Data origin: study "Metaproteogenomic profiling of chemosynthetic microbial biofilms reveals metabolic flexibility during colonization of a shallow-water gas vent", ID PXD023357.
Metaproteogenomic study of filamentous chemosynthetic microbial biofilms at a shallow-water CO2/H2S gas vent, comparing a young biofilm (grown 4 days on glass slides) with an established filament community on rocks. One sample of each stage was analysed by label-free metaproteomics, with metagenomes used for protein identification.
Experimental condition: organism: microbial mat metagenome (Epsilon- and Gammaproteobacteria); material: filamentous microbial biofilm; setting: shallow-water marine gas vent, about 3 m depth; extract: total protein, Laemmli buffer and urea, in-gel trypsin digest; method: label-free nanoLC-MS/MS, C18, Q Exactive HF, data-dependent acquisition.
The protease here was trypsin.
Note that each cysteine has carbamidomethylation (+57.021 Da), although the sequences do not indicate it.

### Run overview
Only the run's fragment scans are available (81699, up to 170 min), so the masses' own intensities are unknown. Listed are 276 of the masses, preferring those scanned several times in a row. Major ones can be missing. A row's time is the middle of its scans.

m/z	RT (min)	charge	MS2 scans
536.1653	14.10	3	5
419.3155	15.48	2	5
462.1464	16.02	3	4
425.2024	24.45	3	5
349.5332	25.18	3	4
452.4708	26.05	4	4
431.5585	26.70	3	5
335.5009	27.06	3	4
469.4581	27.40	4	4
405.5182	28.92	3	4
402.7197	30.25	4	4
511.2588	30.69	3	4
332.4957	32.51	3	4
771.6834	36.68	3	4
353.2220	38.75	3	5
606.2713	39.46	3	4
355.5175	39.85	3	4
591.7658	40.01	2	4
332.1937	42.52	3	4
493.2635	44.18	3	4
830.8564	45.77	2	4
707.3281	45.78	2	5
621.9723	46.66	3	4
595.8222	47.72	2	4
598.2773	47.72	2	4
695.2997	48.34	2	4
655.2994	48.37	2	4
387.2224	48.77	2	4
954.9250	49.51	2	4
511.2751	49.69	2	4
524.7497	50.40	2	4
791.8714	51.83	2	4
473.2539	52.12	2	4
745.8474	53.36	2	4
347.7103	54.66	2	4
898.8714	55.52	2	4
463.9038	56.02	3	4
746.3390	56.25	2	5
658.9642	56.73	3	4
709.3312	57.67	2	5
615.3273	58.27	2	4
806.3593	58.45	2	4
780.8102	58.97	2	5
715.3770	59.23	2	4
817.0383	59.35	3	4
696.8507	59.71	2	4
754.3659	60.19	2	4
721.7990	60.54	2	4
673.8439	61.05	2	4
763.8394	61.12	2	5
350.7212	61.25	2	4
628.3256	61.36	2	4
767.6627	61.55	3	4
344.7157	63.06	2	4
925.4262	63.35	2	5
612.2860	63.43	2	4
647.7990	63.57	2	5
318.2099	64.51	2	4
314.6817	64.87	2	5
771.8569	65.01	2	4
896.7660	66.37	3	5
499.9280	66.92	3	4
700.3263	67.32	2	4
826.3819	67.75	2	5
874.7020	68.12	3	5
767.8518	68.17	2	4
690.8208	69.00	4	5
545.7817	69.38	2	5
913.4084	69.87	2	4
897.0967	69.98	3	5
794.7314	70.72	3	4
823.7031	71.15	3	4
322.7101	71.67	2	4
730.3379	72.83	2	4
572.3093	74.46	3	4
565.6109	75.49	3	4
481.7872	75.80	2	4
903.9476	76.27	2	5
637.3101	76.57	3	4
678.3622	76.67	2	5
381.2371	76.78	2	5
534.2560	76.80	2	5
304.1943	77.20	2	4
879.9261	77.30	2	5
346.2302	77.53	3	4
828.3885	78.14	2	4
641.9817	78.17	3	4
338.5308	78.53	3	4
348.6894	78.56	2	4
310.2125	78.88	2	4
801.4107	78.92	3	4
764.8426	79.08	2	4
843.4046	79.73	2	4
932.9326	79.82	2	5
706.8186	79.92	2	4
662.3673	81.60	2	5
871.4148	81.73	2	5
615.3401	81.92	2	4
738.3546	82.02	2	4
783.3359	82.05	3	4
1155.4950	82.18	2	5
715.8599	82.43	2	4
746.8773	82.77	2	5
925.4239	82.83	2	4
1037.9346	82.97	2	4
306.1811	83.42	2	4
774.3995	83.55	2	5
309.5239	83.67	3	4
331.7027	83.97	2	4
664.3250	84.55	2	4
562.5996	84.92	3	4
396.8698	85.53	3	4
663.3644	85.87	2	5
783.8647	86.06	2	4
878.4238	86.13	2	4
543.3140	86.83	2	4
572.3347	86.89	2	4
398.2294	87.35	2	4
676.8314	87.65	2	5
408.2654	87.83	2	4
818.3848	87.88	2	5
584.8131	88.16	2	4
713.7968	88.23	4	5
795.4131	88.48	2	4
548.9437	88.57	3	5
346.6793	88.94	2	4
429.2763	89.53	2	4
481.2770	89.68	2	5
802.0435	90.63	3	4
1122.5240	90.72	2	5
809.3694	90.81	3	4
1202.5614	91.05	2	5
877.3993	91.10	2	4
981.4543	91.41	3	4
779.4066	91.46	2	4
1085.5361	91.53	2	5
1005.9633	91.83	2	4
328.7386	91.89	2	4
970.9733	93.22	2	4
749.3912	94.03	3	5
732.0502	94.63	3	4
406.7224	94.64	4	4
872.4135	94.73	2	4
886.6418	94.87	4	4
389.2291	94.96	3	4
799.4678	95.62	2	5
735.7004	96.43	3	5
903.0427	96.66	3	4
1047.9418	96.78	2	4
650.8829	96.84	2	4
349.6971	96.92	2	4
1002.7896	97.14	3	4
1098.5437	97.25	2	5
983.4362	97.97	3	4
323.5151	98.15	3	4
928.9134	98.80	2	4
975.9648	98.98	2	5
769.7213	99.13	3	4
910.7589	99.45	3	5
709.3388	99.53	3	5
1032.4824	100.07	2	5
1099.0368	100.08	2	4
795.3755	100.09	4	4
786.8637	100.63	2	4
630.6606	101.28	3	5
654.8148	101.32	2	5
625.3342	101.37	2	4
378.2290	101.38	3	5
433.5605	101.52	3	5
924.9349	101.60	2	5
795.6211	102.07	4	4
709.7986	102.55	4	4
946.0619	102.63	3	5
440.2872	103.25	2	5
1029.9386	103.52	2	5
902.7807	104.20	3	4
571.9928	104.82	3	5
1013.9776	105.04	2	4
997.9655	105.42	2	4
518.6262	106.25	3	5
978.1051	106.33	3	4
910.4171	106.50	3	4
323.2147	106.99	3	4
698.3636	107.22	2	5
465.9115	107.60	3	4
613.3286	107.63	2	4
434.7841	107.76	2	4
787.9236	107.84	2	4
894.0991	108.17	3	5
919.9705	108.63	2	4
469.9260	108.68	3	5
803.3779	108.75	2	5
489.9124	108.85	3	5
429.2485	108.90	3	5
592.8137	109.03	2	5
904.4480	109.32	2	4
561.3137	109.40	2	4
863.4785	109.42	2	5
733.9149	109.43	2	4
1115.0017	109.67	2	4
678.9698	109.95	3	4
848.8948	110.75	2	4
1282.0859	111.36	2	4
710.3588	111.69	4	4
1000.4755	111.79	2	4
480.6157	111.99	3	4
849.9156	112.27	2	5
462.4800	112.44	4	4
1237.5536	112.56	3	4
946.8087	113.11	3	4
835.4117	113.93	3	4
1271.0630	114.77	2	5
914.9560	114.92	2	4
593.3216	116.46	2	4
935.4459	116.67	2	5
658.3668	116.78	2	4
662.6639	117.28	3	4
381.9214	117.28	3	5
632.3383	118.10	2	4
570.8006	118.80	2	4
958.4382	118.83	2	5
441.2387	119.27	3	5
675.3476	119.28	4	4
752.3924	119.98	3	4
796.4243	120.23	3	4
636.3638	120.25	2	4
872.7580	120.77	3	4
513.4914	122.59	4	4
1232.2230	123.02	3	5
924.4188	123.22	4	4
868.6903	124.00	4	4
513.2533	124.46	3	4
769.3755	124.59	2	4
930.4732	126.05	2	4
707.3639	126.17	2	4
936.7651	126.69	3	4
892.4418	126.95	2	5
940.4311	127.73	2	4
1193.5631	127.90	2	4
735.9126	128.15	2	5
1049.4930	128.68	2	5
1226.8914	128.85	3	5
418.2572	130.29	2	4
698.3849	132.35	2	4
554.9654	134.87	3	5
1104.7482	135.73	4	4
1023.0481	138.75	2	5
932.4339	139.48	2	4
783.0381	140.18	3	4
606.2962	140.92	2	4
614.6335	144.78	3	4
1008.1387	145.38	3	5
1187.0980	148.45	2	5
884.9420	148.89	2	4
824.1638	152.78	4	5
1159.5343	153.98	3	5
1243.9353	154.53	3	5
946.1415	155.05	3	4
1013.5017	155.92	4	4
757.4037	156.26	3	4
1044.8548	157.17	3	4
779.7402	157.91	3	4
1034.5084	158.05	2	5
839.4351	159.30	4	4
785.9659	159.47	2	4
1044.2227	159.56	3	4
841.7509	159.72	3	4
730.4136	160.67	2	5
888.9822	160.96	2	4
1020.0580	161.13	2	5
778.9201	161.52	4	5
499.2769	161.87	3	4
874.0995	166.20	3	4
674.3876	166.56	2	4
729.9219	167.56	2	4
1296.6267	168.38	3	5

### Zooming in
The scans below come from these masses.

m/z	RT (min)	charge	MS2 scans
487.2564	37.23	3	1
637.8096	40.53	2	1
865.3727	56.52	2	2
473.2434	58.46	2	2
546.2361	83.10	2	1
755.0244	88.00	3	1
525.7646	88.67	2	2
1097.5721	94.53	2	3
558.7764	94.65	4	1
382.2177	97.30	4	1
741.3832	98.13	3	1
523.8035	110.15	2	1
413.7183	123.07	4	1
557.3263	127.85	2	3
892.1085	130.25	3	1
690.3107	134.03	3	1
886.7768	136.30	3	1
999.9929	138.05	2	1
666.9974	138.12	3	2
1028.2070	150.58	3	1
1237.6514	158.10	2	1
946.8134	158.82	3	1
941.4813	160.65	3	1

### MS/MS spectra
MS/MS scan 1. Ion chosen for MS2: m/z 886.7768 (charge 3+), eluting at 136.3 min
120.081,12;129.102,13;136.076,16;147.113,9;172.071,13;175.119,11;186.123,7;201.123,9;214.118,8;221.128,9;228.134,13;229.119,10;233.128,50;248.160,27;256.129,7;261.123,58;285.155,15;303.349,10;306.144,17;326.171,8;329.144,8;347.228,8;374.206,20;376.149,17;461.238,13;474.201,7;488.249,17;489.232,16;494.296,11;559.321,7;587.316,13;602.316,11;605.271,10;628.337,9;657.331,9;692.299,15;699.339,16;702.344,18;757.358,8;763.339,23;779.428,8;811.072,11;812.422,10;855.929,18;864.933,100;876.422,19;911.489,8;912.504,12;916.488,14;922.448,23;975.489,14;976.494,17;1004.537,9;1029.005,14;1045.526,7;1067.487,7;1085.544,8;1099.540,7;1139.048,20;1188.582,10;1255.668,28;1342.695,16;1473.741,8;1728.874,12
What each peak is:
147.113,y1 +K
248.160,y2 +T
347.228,y3 +V
494.296,y4 +F
779.428,y7 +GEV
916.488,y8 +H
1045.526,y9 +E
1255.668,y11 +PL
628.337,y11²⁺
1342.695,y12 +S
1473.741,y13 +M
1728.874,y16 +PGT
864.933,y16²⁺
922.448,y17²⁺ +D
1029.005,y19²⁺ +NV
1085.544,y20²⁺ +I
229.119,b2 +LD
326.171,b3 +P
489.232,b4 +Y
602.316,b5 +I
129.102,y1-H2O
855.929,y16-H2O²⁺
699.339,b6-NH3
201.123,a2
461.238,a4
186.123,internal-NV-CO
214.118,internal-NV
228.134,internal-IN
233.128,internal-PY-CO
256.129,internal-PGT
261.123,internal-PY
329.144,internal-NVD
374.206,internal-PYI
376.149,internal-DPY
474.201,internal-PGTMS
488.249,internal-PYIN
587.316,internal-PYINV
702.344,internal-PYINVD
120.081,Imm-F
136.076,Imm-Y
Peptide candidates:
1. LDPYINVDPGTMSPLEHGEVFVTK	0.85
2. IDPYINVDPGTMSPLEHGEVFVTK	0.15

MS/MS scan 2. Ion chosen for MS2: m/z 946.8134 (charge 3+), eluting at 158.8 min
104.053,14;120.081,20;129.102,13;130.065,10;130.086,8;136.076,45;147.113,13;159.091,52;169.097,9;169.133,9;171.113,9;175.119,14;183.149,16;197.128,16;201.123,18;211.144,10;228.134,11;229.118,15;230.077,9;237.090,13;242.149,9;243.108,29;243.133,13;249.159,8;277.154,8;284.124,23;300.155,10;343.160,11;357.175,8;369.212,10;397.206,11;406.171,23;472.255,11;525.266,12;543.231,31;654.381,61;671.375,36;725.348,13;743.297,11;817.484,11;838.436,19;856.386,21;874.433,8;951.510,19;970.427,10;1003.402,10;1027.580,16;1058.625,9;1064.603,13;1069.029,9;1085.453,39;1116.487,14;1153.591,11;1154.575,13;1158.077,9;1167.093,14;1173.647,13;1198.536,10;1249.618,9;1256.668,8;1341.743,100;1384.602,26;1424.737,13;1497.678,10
What each peak is:
147.113,y1 +K
817.484,y7
1058.625,y9 +IQ
1173.647,y10 +D
1341.743,y12 +PA
671.375,y12²⁺
743.297,b6
856.386,b7 +L
970.427,b8 +N
1085.453,b9 +D
543.231,b9²⁺
1198.536,b10 +L
1384.602,b12 +EG
1497.678,b13 +I
129.102,y1-H2O
130.086,y1-NH3
284.124,internal-PAD
300.155,internal-LEG
343.160,internal-DLN
357.175,internal-DIQ
397.206,internal-EGIP
525.266,internal-PADIQ
104.053,Imm-M
Peptide candidates:
1. M[+15.9949]HTLEDLNDLEGIPADIQAELLLMK	0.45
2. M[+15.9949]HTLEDLNDLEGIPADLQAELLLMK	0.45

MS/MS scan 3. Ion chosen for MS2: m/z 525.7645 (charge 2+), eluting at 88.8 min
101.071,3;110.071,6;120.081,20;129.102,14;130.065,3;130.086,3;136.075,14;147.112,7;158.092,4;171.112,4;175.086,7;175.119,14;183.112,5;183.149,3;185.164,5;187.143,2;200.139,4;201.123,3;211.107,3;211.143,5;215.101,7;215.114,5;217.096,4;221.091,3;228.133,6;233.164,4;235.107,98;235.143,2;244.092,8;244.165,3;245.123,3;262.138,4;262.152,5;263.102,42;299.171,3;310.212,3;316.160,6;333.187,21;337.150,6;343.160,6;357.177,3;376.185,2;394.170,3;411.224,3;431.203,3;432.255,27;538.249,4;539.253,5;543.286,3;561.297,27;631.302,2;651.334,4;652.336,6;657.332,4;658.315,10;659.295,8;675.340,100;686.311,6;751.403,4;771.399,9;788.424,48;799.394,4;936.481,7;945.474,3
What each peak is:
175.119,y1 +R
262.152,y2 +S
333.187,y3 +A
432.255,y4 +V
561.297,y5 +E
675.340,y6 +N
788.424,y7 +I
263.102,b2 +DF
376.185,b3 +I
158.092,y1-NH3
245.123,y2-NH3
316.160,y3-NH3
543.286,y5-H2O
657.332,y6-H2O
658.315,y6-NH3
771.399,y7-NH3
235.107,a2
171.112,internal-VA
200.139,internal-IN-CO
228.133,internal-IN
244.092,internal-NE
343.160,internal-NEV
357.177,internal-INE
120.081,Imm-F
Peptide candidates:
1. DFINEVASR	0.99

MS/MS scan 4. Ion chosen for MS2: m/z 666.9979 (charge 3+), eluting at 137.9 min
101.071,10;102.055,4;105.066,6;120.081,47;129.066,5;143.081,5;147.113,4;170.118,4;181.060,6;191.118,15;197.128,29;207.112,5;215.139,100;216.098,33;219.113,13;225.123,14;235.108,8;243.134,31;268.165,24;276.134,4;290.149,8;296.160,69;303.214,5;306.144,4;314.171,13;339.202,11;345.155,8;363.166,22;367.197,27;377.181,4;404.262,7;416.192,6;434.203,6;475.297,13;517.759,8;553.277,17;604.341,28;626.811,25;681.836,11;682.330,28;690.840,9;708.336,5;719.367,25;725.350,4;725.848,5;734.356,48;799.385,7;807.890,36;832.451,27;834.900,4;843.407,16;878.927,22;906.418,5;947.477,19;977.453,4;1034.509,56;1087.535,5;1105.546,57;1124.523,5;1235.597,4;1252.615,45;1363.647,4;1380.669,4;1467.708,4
What each peak is:
147.113,y1 +K
303.214,y2 +R
404.262,y3 +T
475.297,y4 +A
604.341,y5 +E
719.367,y6 +D
832.451,y7 +L
947.477,y8 +D
1034.509,y9 +S
517.759,y9²⁺
1105.546,y10 +A
553.277,y10²⁺
1252.615,y11 +F
626.811,y11²⁺
1380.669,y12 +Q
690.840,y12²⁺
1467.708,y13 +S
734.356,y13²⁺
807.890,y14²⁺ +F
843.407,y15²⁺ +A
878.927,y16²⁺ +A
243.134,b2 +EL
314.171,b3 +A
1087.535,y10-H2O
1235.597,y11-NH3
1363.647,y12-NH3
681.836,y12-H2O²⁺
682.330,y12-NH3²⁺
725.350,y13-H2O²⁺
725.848,y13-NH3²⁺
834.900,y15-NH3²⁺
225.123,b2-H2O
296.160,b3-H2O
367.197,b4-H2O
102.055,a1
215.139,a2
143.081,internal-AA
191.118,internal-AF-CO
207.112,internal-FS-CO
216.098,internal-SQ
219.113,internal-AF
235.108,internal-FS
276.134,internal-QF
290.149,internal-AAF
306.144,internal-AFS
345.155,internal-FSQ-H2O
363.166,internal-FSQ
377.181,internal-AAFS
434.203,internal-AFSQ
101.071,Imm-Q
120.081,Imm-F
Peptide candidates:
1. ELAAFSQFASDLDEATRK	0.99

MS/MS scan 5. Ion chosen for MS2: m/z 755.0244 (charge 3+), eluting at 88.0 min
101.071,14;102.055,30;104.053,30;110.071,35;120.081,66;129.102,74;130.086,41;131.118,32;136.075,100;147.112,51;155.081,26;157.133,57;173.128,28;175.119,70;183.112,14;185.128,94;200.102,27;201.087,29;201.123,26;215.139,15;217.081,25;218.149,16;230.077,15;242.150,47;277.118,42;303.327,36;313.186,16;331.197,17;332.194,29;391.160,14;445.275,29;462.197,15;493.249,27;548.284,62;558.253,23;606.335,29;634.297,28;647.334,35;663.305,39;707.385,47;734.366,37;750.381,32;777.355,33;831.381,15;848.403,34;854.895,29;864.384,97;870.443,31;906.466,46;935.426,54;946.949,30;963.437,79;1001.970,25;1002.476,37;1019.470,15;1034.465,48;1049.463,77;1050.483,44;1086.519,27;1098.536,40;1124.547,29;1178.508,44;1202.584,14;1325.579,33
What each peak is:
147.112,y1 +K
218.149,y2 +A
332.194,y3 +N
445.275,y4 +L
647.334,y6 +SD
734.366,y7 +S
848.403,y8 +N
963.437,y9 +D
1034.465,y10 +A
185.128,b2 +IA
1098.536,b10
129.102,y1-H2O
130.086,y1-NH3
201.123,y2-NH3
831.381,y8-NH3
157.133,a2
102.055,Imm-E
104.053,Imm-M
Peptide candidates:
1. IANDLKNAEEMADNSSDLNAK	0.99

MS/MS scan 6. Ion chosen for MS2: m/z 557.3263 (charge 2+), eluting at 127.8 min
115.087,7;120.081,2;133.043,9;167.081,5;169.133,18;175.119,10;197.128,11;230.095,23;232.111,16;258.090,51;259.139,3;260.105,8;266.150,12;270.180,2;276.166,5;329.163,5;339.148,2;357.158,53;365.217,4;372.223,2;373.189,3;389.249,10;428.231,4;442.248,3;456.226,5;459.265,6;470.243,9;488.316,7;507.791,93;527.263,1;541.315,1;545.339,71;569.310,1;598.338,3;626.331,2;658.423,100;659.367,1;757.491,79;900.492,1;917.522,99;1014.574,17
What each peak is:
175.119,y1 +R
276.166,y2 +T
389.249,y3 +L
488.316,y4 +V
545.339,y5 +G
658.423,y6 +L
757.491,y7 +V
917.522,y8 +C
459.265,y8²⁺
1014.574,y9 +P
507.791,y9²⁺
197.128,b2 +VP
357.158,b3 +C
456.226,b4 +V
569.310,b5 +L
626.331,b6 +G
259.139,y2-NH3
372.223,y3-NH3
900.492,y8-NH3
339.148,b3-H2O
169.133,a2
329.163,a3
428.231,a4
541.315,a5
598.338,a6
230.095,internal-PC-CO
232.111,internal-CV-CO
258.090,internal-PC
260.105,internal-CV
270.180,internal-VLG
373.189,internal-CVL
470.243,internal-PCVL
527.263,internal-PCVLG
133.043,Imm-C(cam)
Peptide candidates:
1. VPCVLGVLTR	0.99

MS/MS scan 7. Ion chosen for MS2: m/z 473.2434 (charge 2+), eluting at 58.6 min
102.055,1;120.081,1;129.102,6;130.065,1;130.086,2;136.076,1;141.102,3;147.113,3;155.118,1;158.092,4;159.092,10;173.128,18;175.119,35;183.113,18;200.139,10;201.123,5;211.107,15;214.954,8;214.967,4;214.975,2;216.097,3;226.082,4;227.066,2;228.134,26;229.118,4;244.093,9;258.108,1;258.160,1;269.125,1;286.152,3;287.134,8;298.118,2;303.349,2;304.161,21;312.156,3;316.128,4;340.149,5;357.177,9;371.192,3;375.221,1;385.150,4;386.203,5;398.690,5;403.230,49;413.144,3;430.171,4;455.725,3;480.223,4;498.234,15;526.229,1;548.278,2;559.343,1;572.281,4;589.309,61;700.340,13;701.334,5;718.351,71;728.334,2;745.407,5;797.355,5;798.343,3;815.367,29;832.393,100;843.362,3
What each peak is:
175.119,y1 +R
304.161,y2 +E
403.230,y3 +V
589.309,y4 +W
718.351,y5 +E
832.393,y6 +N
228.134,b2 +IN
357.177,b3 +E
158.092,y1-NH3
286.152,y2-H2O
287.134,y2-NH3
386.203,y3-NH3
572.281,y4-NH3
700.340,y5-H2O
815.367,y6-NH3
211.107,b2-NH3
340.149,b3-NH3
526.229,b4-NH3
200.139,a2
201.123,internal-VE-CO
216.097,internal-NE-CO
226.082,internal-NE-H2O
229.118,internal-VE
244.093,internal-NE
298.118,internal-EW-H2O
316.128,internal-EW
430.171,internal-NEW
102.055,Imm-E
159.092,Imm-W
Peptide candidates:
1. INEWVER	0.99

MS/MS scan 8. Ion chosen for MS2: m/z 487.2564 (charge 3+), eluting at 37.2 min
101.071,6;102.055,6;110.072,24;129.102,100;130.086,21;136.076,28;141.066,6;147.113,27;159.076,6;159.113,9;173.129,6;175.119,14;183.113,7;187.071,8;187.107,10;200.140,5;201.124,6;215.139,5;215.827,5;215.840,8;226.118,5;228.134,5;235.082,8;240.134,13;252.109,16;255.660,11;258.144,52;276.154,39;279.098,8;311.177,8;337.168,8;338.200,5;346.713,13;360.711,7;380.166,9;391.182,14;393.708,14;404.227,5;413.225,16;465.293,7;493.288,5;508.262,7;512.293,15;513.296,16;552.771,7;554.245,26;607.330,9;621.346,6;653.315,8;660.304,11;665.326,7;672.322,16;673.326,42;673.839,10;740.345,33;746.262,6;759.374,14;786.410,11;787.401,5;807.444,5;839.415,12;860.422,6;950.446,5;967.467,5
What each peak is:
147.113,y1 +K
276.154,y2 +E
391.182,y3 +D
554.245,y4 +Y
653.315,y5 +V
740.345,y6 +S
839.415,y7 +V
967.467,y8 +Q
552.771,y9²⁺ +H
673.839,y11²⁺ +KN
493.288,b4
621.346,b5 +Q
311.177,b5²⁺
360.711,b6²⁺ +V
807.444,b7 +S
404.227,b7²⁺
129.102,y1-H2O
130.086,y1-NH3
258.144,y2-H2O
950.446,y8-NH3
665.326,y11-NH3²⁺
465.293,a4
159.113,internal-VS-CO
187.107,internal-VS
200.140,internal-QV-CO
228.134,internal-QV
252.109,internal-NH
279.098,internal-YD
380.166,internal-NHQ
508.262,internal-KNHQ
101.071,Imm-Q
102.055,Imm-E
110.072,Imm-H
136.076,Imm-Y
Peptide candidates:
1. IKNHQVSVYDEK	0.99

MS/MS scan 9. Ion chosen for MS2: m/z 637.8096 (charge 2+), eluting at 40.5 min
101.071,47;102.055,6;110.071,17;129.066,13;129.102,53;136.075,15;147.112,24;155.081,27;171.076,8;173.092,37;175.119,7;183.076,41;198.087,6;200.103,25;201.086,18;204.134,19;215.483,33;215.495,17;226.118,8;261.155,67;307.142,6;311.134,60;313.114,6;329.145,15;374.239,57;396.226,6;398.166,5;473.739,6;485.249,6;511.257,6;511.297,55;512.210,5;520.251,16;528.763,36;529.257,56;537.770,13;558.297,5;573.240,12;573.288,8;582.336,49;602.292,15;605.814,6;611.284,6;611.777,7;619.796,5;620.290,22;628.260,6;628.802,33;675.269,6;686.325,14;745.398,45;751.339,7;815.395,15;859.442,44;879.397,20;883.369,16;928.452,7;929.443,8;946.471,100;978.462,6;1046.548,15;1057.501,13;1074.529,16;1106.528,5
What each peak is:
147.112,y1 +K
204.134,y2 +G
261.155,y3 +G
374.239,y4 +L
511.297,y5 +H
582.336,y6 +A
745.398,y7 +Y
859.442,y8 +N
946.471,y9 +S
473.739,y9²⁺
1074.529,y10 +Q
537.770,y10²⁺
573.288,y11²⁺ +A
201.086,b2 +EA
329.145,b3 +Q
129.102,y1-H2O
929.443,y9-NH3
1057.501,y10-NH3
528.763,y10-H2O²⁺
529.257,y10-NH3²⁺
183.076,b2-H2O
311.134,b3-H2O
398.166,b4-H2O
512.210,b5-H2O
675.269,b6-H2O
883.369,b8-H2O
102.055,a1
173.092,a2
628.802,precursor-H2O²⁺
200.103,internal-AQ
485.249,internal-YAHL
101.071,Imm-Q
110.071,Imm-H
136.075,Imm-Y
Peptide candidates:
1. EAQSNYAHLGGK	0.99

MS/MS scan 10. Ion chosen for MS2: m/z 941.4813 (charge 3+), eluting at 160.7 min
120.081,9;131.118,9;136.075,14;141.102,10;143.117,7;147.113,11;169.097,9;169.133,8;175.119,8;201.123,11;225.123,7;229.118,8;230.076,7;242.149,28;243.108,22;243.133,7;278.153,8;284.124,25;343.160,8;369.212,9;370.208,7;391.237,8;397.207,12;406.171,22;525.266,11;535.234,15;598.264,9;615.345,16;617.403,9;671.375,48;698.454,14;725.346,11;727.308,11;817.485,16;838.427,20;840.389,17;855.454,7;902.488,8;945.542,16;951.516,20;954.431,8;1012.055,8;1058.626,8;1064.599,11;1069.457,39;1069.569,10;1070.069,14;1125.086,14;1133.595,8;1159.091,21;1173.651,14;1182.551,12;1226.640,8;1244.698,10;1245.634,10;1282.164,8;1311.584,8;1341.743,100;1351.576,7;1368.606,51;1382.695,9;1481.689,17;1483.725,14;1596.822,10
What each peak is:
147.113,y1 +K
278.153,y2 +M
391.237,y3 +L
617.403,y5 +LL
817.485,y7 +AE
945.542,y8 +Q
1058.626,y9 +I
1173.651,y10 +D
1244.698,y11 +A
1341.743,y12 +P
671.375,y12²⁺
727.308,b6
840.389,b7 +L
954.431,b8 +N
1069.457,b9 +D
535.234,b9²⁺
1182.551,b10 +L
1311.584,b11 +E
1368.606,b12 +G
1481.689,b13 +I
1351.576,b12-NH3
141.102,internal-PA-CO
169.097,internal-PA
201.123,internal-DL-CO
225.123,internal-LE-H2O
229.118,internal-DL
230.076,internal-ND
242.149,internal-IQ
243.133,internal-LE
284.124,internal-PAD
343.160,internal-DLN
397.207,internal-EGIP
525.266,internal-PADIQ
Peptide candidates:
1. MHTLEDLNDLEGIPADIQAELLLMK	0.50
2. MHTLEDLNDLEGIPADLQAELLLMK	0.50

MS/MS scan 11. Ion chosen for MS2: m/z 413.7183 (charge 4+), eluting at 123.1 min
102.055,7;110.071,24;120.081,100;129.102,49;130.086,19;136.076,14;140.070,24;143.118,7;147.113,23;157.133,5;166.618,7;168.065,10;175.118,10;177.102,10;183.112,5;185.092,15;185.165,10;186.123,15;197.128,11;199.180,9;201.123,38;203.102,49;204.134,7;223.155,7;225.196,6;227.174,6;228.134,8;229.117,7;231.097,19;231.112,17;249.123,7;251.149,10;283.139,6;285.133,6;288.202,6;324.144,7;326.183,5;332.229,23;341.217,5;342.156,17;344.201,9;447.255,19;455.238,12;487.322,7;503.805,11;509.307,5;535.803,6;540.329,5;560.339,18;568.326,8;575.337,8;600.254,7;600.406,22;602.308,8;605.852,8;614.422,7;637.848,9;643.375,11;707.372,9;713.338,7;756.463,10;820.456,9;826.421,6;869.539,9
What each peak is:
147.113,y1 +K
332.229,y3 +GK
166.618,y3²⁺
447.255,y4 +D
560.339,y5 +L
707.372,y6 +M[+15.9949]
820.456,y7 +I
535.803,y9²⁺ +HL
637.848,y11²⁺ +GF
231.097,b2 +TQ[+0.9840]
129.102,y1-H2O
130.086,y1-NH3
643.375,y6-CH4SO
756.463,y7-CH4SO
869.539,y8-CH4SO
503.805,y9-CH4SO²⁺
605.852,y11-CH4SO²⁺
203.102,a2
826.421,precursor²⁺
342.156,internal-GFH
455.238,internal-GFHL
110.071,Imm-H
120.081,Imm-F
Peptide candidates:
1. TQ[+0.9840]FGFHLIM[+15.9949]LDGKK	0.90

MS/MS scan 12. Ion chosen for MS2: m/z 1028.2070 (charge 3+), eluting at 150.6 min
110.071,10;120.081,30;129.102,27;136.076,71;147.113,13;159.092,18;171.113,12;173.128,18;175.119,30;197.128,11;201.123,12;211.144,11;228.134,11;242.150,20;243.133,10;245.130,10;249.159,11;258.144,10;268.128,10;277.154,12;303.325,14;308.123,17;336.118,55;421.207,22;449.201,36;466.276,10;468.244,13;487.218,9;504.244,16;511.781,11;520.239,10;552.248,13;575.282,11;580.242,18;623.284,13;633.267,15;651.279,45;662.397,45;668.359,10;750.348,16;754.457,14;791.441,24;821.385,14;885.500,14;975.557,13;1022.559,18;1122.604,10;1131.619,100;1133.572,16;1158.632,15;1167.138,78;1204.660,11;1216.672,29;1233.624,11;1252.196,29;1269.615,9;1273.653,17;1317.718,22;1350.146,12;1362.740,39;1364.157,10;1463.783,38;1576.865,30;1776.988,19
What each peak is:
175.119,y1 +R
466.276,y3 +YK
662.397,y5 +PV
791.441,y6 +E
975.557,y8 +AI
1204.660,y10 +TQ
1362.740,y12 +GT
1463.783,y13 +T
1576.865,y14 +L
1776.988,y16 +SI
1131.619,y21²⁺
1167.138,y22²⁺ +A
1216.672,y23²⁺ +V
1252.196,y24²⁺ +A
1317.718,y25²⁺ +M
336.118,b3 +N[+0.9840]GY
449.201,b4 +L
580.242,b5 +M
651.279,b6 +A
750.348,b7 +V
821.385,b8 +A
1122.604,y21-H2O²⁺
1158.632,y22-NH3²⁺
633.267,b6-H2O
308.123,a3
421.207,a4
552.248,a5
623.284,a6
171.113,internal-AV
173.128,internal-SI-CO
197.128,internal-PV
201.123,internal-SI
242.150,internal-AVA
243.133,internal-IE
245.130,internal-LM
249.159,internal-YL-CO
277.154,internal-YL
136.076,Imm-Y
Peptide candidates:
1. N[+0.9840]GYLMAVAPTSSISILTGTTQAIEPVYKR	0.95

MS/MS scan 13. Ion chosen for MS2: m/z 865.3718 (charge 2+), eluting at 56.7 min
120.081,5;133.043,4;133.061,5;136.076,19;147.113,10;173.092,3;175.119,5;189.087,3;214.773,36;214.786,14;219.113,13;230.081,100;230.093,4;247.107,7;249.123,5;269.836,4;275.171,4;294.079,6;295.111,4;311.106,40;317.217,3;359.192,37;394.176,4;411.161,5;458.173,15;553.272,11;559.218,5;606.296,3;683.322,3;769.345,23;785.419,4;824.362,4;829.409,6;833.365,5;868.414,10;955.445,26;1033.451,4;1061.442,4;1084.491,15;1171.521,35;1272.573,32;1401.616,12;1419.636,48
What each peak is: nothing assigned
Peptide candidates: unknown

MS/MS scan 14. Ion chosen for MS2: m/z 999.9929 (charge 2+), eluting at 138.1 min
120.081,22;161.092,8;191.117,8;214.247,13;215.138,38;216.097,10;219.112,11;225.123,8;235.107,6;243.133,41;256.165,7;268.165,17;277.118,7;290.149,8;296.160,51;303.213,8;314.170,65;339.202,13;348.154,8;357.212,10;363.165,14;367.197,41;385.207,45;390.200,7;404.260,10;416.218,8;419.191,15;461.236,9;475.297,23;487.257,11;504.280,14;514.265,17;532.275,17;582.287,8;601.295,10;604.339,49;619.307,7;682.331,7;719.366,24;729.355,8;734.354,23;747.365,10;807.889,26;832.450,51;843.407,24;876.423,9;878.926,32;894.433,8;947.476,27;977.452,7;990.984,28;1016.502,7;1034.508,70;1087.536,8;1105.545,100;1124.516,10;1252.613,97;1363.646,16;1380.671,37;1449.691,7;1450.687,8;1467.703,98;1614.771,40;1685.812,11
Same neutral mass as scan 4, at another charge and at about the same time. Recurring here: that scan's y10, y11, y12, y13, y13²⁺, y14²⁺, y15²⁺ and y16²⁺.
What each peak is:
303.213,y2 +RK
404.260,y3 +T
475.297,y4 +A
604.339,y5 +E
719.366,y6 +D
832.450,y7 +L
947.476,y8 +D
1034.508,y9 +S
1105.545,y10 +A
1252.613,y11 +F
1380.671,y12 +Q
1467.703,y13 +S
734.354,y13²⁺
1614.771,y14 +F
807.889,y14²⁺
1685.812,y15 +A
843.407,y15²⁺
878.926,y16²⁺ +A
243.133,b2 +EL
314.170,b3 +A
385.207,b4 +A
532.275,b5 +F
619.307,b6 +S
747.365,b7 +Q
894.433,b8 +F
1016.502,y9-H2O
1087.536,y10-H2O
1363.646,y12-NH3
682.331,y12-NH3²⁺
1449.691,y13-H2O
1450.687,y13-NH3
225.123,b2-H2O
296.160,b3-H2O
367.197,b4-H2O
514.265,b5-H2O
601.295,b6-H2O
729.355,b7-H2O
876.423,b8-H2O
215.138,a2
357.212,a4
504.280,a5
990.984,precursor-H2O²⁺
191.117,internal-AF-CO
216.097,internal-SQ
219.112,internal-AF
235.107,internal-FS
256.165,internal-LAA
290.149,internal-AAF
363.165,internal-FSQ
120.081,Imm-F
Peptide candidates:
1. ELAAFSQFASDLDEATRK	0.99

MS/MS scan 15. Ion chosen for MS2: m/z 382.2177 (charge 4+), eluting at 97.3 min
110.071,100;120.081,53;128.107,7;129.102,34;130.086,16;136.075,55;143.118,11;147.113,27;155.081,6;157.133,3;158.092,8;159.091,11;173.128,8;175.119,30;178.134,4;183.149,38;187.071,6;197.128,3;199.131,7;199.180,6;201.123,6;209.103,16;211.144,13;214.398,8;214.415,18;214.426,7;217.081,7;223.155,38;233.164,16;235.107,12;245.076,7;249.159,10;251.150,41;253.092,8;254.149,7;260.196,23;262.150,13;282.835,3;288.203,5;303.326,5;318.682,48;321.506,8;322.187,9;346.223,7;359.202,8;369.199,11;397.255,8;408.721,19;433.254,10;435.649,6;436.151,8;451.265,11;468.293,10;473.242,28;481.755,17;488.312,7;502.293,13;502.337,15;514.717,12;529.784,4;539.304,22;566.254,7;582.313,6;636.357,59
What each peak is:
147.113,y1 +K
260.196,y2 +L
397.255,y3 +H
199.131,y3²⁺
468.293,y4 +A
481.755,y8²⁺
321.506,y8³⁺
359.202,y9³⁺ +L
251.150,b2 +HI
451.265,b4 +LS
408.721,b7²⁺ +LHD
473.242,b8²⁺ +E
529.784,b9²⁺ +L
129.102,y1-H2O
130.086,y1-NH3
346.223,b3-H2O
433.254,b4-H2O
223.155,a2
322.187,internal-LAH
110.071,Imm-H
Peptide candidates:
1. HILSLHDELAHLK	0.50
2. HILSLHDELAHIK	0.50

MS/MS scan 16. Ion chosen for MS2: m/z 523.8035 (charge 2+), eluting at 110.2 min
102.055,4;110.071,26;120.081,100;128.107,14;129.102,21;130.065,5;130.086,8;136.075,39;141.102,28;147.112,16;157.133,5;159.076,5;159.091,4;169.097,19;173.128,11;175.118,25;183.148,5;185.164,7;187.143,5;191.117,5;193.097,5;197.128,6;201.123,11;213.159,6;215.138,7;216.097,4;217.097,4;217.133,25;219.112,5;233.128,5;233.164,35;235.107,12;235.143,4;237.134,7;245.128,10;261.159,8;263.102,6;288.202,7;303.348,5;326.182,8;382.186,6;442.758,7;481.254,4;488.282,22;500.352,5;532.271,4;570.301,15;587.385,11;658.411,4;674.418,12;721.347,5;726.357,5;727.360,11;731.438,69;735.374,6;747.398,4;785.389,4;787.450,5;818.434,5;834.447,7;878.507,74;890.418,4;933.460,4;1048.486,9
What each peak is:
175.118,y1 +R
288.202,y2 +L
500.352,y4 +VL
587.385,y5 +S
674.418,y6 +S
731.438,y7 +G
878.507,y8 +F
488.282,y9²⁺ +P
169.097,b2 +AP
141.102,a2
185.164,internal-VL-CO
213.159,internal-VL
217.133,internal-PF-CO
245.128,internal-PF
120.081,Imm-F
Peptide candidates:
1. APFGSSVLLR	0.99

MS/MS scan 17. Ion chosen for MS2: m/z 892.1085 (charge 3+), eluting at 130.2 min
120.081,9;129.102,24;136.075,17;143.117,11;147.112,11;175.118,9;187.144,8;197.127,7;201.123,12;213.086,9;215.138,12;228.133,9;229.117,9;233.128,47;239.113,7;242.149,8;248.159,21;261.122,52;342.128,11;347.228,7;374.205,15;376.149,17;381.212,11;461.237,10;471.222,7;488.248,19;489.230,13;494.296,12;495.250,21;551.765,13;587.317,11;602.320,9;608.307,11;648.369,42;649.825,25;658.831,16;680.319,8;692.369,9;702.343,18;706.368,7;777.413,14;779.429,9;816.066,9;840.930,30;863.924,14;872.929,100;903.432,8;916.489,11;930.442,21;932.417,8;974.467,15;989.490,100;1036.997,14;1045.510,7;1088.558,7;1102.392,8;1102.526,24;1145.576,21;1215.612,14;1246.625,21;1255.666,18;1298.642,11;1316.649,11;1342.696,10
Compared with scan 1, this peptide measures about 16.00 Da heavier. The peaks in common include scan 1's y1, y2, y3, y4, y7, y8, y11 and y12. Shifted by that mass, divided by the ion's charge: that scan's y16²⁺ to 872.929, y19²⁺ to 1036.997.
What each peak is:
147.112,y1 +K
248.159,y2 +T
347.228,y3 +V
494.296,y4 +F
779.429,y7 +GEV
916.489,y8 +H
1255.666,y11 +PLE
1342.696,y12 +S
872.929,y16²⁺
1036.997,y19²⁺ +NVD
816.066,y22³⁺ +PYI
229.117,b2 +LD
489.230,b4 +PY
602.320,b5 +I
129.102,y1-H2O
381.212,y7-H2O²⁺
840.930,y16-CH4SO²⁺
863.924,y16-H2O²⁺
471.222,b4-H2O
201.123,a2
461.237,a4
374.205,internal-PYI
376.149,internal-DPY
488.248,internal-PYIN
587.317,internal-PYINV
702.343,internal-PYINVD
120.081,Imm-F
136.075,Imm-Y
Peptide candidates:
1. LDPYINVDPGTM[+15.9949]SPLEHGEVFVTK	0.85
2. IDPYINVDPGTM[+15.9949]SPLEHGEVFVTK	0.15

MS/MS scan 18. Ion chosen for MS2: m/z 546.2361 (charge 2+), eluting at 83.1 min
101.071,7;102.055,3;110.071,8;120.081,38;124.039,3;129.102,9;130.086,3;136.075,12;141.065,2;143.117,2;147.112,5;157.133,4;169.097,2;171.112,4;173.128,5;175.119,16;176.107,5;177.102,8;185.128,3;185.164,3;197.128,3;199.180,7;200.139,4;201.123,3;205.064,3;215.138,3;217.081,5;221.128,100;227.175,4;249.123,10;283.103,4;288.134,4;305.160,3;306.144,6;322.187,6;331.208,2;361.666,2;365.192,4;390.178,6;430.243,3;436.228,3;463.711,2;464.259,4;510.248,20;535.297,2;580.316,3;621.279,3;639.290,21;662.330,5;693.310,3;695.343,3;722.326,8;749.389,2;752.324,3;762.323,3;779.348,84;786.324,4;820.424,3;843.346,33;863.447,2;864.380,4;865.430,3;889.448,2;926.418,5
What each peak is:
175.119,y1 +R
322.187,y2 +F
510.248,y4 +GM
639.290,y5 +E
786.324,y6 +M[+15.9949]
843.346,y7 +G
249.123,b2 +TF
306.144,b3 +G
305.160,y2-NH3
621.279,y5-H2O
722.326,y6-CH4SO
779.348,y7-CH4SO
926.418,y8-CH4SO
288.134,b3-H2O
221.128,a2
205.064,internal-GM[+15.9949]
102.055,Imm-E
120.081,Imm-F
Peptide candidates:
1. TFGM[+15.9949]EGMFR	0.99

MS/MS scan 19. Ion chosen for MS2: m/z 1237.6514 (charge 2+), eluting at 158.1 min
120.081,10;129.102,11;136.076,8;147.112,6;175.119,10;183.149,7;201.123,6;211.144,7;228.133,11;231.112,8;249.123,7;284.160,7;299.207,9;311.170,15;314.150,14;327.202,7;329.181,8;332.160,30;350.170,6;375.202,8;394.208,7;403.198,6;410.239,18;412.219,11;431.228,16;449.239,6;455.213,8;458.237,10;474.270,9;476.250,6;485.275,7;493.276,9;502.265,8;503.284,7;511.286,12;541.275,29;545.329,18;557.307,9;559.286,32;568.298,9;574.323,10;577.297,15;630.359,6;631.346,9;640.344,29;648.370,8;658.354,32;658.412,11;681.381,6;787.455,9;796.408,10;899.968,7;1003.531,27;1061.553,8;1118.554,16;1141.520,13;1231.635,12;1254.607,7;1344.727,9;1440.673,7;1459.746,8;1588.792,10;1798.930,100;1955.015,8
What each peak is:
147.112,y1 +K
545.329,y5
658.412,y6 +I
787.455,y7 +E
1003.531,y9 +SE
1118.554,y10 +D
1231.635,y11 +L
1344.727,y12 +L
1459.746,y13 +D
1588.792,y14 +E
1798.930,y16 +PI
899.968,y16²⁺
1955.015,y18 +GV
249.123,b2 +FT
350.170,b3 +T
449.239,b4 +V
577.297,b6 +AG
129.102,y1-H2O
231.112,b2-H2O
332.160,b3-H2O
431.228,b4-H2O
502.265,b5-H2O
559.286,b6-H2O
658.354,b7-H2O
183.149,internal-PI-CO
201.123,internal-TV
211.144,internal-PI
228.133,internal-VAG
327.202,internal-VAGV
329.181,internal-TVAG
455.213,internal-PIED
568.298,internal-PIEDL
681.381,internal-PIEDLL
120.081,Imm-F
Peptide candidates:
1. FTTVAGVPIEDLLDSEEIGEIVK	0.99

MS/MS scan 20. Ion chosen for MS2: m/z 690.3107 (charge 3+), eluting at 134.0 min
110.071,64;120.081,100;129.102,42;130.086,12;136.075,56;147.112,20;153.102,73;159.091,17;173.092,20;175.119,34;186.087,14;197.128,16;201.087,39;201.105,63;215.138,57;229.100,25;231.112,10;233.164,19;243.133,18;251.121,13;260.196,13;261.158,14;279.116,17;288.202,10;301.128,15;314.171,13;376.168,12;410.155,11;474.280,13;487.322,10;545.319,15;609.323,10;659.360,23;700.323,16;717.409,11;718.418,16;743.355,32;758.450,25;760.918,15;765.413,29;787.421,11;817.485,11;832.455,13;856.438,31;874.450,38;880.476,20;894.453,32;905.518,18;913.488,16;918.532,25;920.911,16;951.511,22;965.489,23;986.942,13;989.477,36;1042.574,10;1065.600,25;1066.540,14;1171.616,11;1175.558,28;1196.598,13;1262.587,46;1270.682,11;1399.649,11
What each peak is:
175.119,y1 +R
288.202,y2 +L
474.280,y3 +W
545.319,y4 +A
659.360,y5 +N
787.421,y6 +Q
874.450,y7 +S
989.477,y8 +D
1175.558,y9 +W
1262.587,y10 +S
1399.649,y11 +H
700.323,y11²⁺
920.911,y14²⁺ +FMY
229.100,b2 +PM
376.168,b3 +F
856.438,y7-H2O
201.105,a2
186.087,internal-NA
251.121,internal-MF-CO
279.116,internal-MF
301.128,internal-YH
410.155,internal-MFM
110.071,Imm-H
120.081,Imm-F
136.075,Imm-Y
159.091,Imm-W
Peptide candidates:
1. PMFMYHSWDSQNAWLR	0.99

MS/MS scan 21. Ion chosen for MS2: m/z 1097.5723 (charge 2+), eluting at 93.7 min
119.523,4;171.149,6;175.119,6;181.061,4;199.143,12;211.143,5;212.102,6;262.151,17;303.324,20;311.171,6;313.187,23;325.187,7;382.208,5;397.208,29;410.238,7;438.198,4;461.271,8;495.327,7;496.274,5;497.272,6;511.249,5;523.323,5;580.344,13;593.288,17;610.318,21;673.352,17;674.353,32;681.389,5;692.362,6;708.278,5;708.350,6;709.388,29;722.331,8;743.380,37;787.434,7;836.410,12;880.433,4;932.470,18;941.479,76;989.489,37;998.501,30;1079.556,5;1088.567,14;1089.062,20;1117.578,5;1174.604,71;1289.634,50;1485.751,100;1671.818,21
What each peak is:
175.119,y1 +R
262.151,y2 +S
593.288,y5 +TTE
722.331,y6 +E
932.470,y8 +PI
989.489,y9 +G
1117.578,y10 +K
1174.604,y11 +G
1289.634,y12 +D
1485.751,y14 +PV
743.380,y14²⁺
1671.818,y16 +GE
836.410,y16²⁺
941.479,y18²⁺ +PL
998.501,y19²⁺ +N
199.143,b2 +VV
313.187,b3 +N
410.238,b4 +P
523.323,b5 +L
580.344,b6 +G
709.388,b7 +E
692.362,b7-NH3
171.149,a2
495.327,a5
681.389,a7
1088.567,precursor-H2O²⁺
1089.062,precursor-NH3²⁺
211.143,internal-PL
212.102,internal-NP
311.171,internal-VNP
325.187,internal-NPL
382.208,internal-NPLG
397.208,internal-PLGE
497.272,internal-PVDGK
Peptide candidates:
1. VVNPLGEPVDGKGPIETTESR	0.99

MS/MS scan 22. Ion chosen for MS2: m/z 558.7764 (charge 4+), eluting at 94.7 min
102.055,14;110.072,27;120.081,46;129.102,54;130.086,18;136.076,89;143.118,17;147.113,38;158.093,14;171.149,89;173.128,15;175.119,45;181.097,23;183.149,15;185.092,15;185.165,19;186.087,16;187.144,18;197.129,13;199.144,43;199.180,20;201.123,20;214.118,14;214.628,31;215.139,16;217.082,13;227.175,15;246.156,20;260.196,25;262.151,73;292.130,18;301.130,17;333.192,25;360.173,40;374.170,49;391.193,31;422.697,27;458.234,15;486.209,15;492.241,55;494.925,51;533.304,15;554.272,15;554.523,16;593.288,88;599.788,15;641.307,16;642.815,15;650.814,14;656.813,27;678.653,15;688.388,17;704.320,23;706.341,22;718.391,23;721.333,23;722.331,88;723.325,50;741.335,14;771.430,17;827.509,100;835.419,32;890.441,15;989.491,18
Relative to scan 21, the neutral mass is about 37.95 Da heavier. Recurring here: scan 21's b2, y1, y2, y5, y6 and y9.
What each peak is:
175.119,y1 +R
262.151,y2 +S
391.193,y3 +E
492.241,y4 +T
593.288,y5 +T
722.331,y6 +E
835.419,y7 +I
989.491,y9 +GP
678.653,y19³⁺
199.144,b2 +VV
650.814,b13²⁺
158.093,y1-NH3
374.170,y3-NH3
704.320,y6-H2O
171.149,a2
554.272,precursor-H2O⁴⁺
554.523,precursor-NH3⁴⁺
102.055,Imm-E
Peptide candidates:
1. VVNPLGEPVDGKGPIETTESR with a calcium ion in place of two protons (+37.947 Da) (unlocalised)	0.90

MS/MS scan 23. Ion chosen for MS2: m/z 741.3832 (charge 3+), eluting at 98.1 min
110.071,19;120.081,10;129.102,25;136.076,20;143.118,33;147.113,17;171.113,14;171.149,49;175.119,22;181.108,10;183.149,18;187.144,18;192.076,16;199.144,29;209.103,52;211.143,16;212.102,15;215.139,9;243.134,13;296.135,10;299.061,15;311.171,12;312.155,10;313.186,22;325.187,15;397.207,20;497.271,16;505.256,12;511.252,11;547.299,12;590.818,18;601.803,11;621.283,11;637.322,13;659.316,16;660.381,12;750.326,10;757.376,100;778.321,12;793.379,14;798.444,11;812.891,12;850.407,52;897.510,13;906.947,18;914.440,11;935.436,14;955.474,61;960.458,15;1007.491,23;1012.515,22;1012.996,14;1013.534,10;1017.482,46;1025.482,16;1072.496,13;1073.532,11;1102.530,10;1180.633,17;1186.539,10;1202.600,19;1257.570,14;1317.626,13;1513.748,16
What each peak is:
175.119,y1 +R
621.283,y5
750.326,y6 +E
960.458,y8 +PI
1017.482,y9 +G
1202.600,y11 +GK
601.803,y11²⁺
1317.626,y12 +D
659.316,y12²⁺
1513.748,y14 +PV
757.376,y14²⁺
850.407,y16²⁺ +GE
906.947,y17²⁺ +L
955.474,y18²⁺ +P
637.322,y18³⁺
199.144,b2 +VV
313.186,b3 +N
812.891,y15-H2O²⁺
171.149,a2
143.118,internal-LG-CO
171.113,internal-LG
183.149,internal-PL-CO
211.143,internal-PL
212.102,internal-NP
215.139,internal-IE-CO
243.134,internal-IE
311.171,internal-VNP
312.155,internal-PVD
325.187,internal-NPL
397.207,internal-PLGE
497.271,internal-PVDGK
Peptide candidates:
1. VVNPLGEPVDGKGPIETTES[+27.9949]R	0.30
2. VVNPLGEPVDGKGPIET[+27.9949]TESR	0.30
3. VVNPLGEPVDGKGPIETT[+27.9949]ESR	0.30

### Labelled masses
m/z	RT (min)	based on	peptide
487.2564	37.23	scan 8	IKNHQVSVYDEK
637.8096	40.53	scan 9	EAQSNYAHLGGK
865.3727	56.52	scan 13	not assigned
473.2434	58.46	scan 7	INEWVER
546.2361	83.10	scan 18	TFGM[+15.9949]EGMFR
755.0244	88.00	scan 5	IANDLKNAEEMADNSSDLNAK
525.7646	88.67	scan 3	DFINEVASR
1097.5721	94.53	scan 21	VVNPLGEPVDGKGPIETTESR
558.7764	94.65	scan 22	VVNPLGEPVDGKGPIETTESR + a calcium ion in place of two protons (+37.947 Da) (site open)
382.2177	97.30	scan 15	HILSLHDELAHLK (I or L uncertain)
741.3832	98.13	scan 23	VVNPLGEPVDGKGPIETTES[+27.9949]R (site uncertain)
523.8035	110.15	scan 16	APFGSSVLLR
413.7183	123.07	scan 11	TQ[+0.9840]FGFHLIM[+15.9949]LDGKK
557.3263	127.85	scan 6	VPCVLGVLTR
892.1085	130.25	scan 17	LDPYINVDPGTM[+15.9949]SPLEHGEVFVTK
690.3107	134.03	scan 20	PMFMYHSWDSQNAWLR
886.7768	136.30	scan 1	LDPYINVDPGTMSPLEHGEVFVTK
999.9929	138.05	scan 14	ELAAFSQFASDLDEATRK
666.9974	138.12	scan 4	ELAAFSQFASDLDEATRK
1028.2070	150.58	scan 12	N[+0.9840]GYLMAVAPTSSISILTGTTQAIEPVYKR
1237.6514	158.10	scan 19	FTTVAGVPIEDLLDSEEIGEIVK
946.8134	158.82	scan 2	M[+15.9949]HTLEDLNDLEGIPADIQAELLLMK (I or L uncertain)
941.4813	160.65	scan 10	MHTLEDLNDLEGIPADIQAELLLMK (I or L uncertain)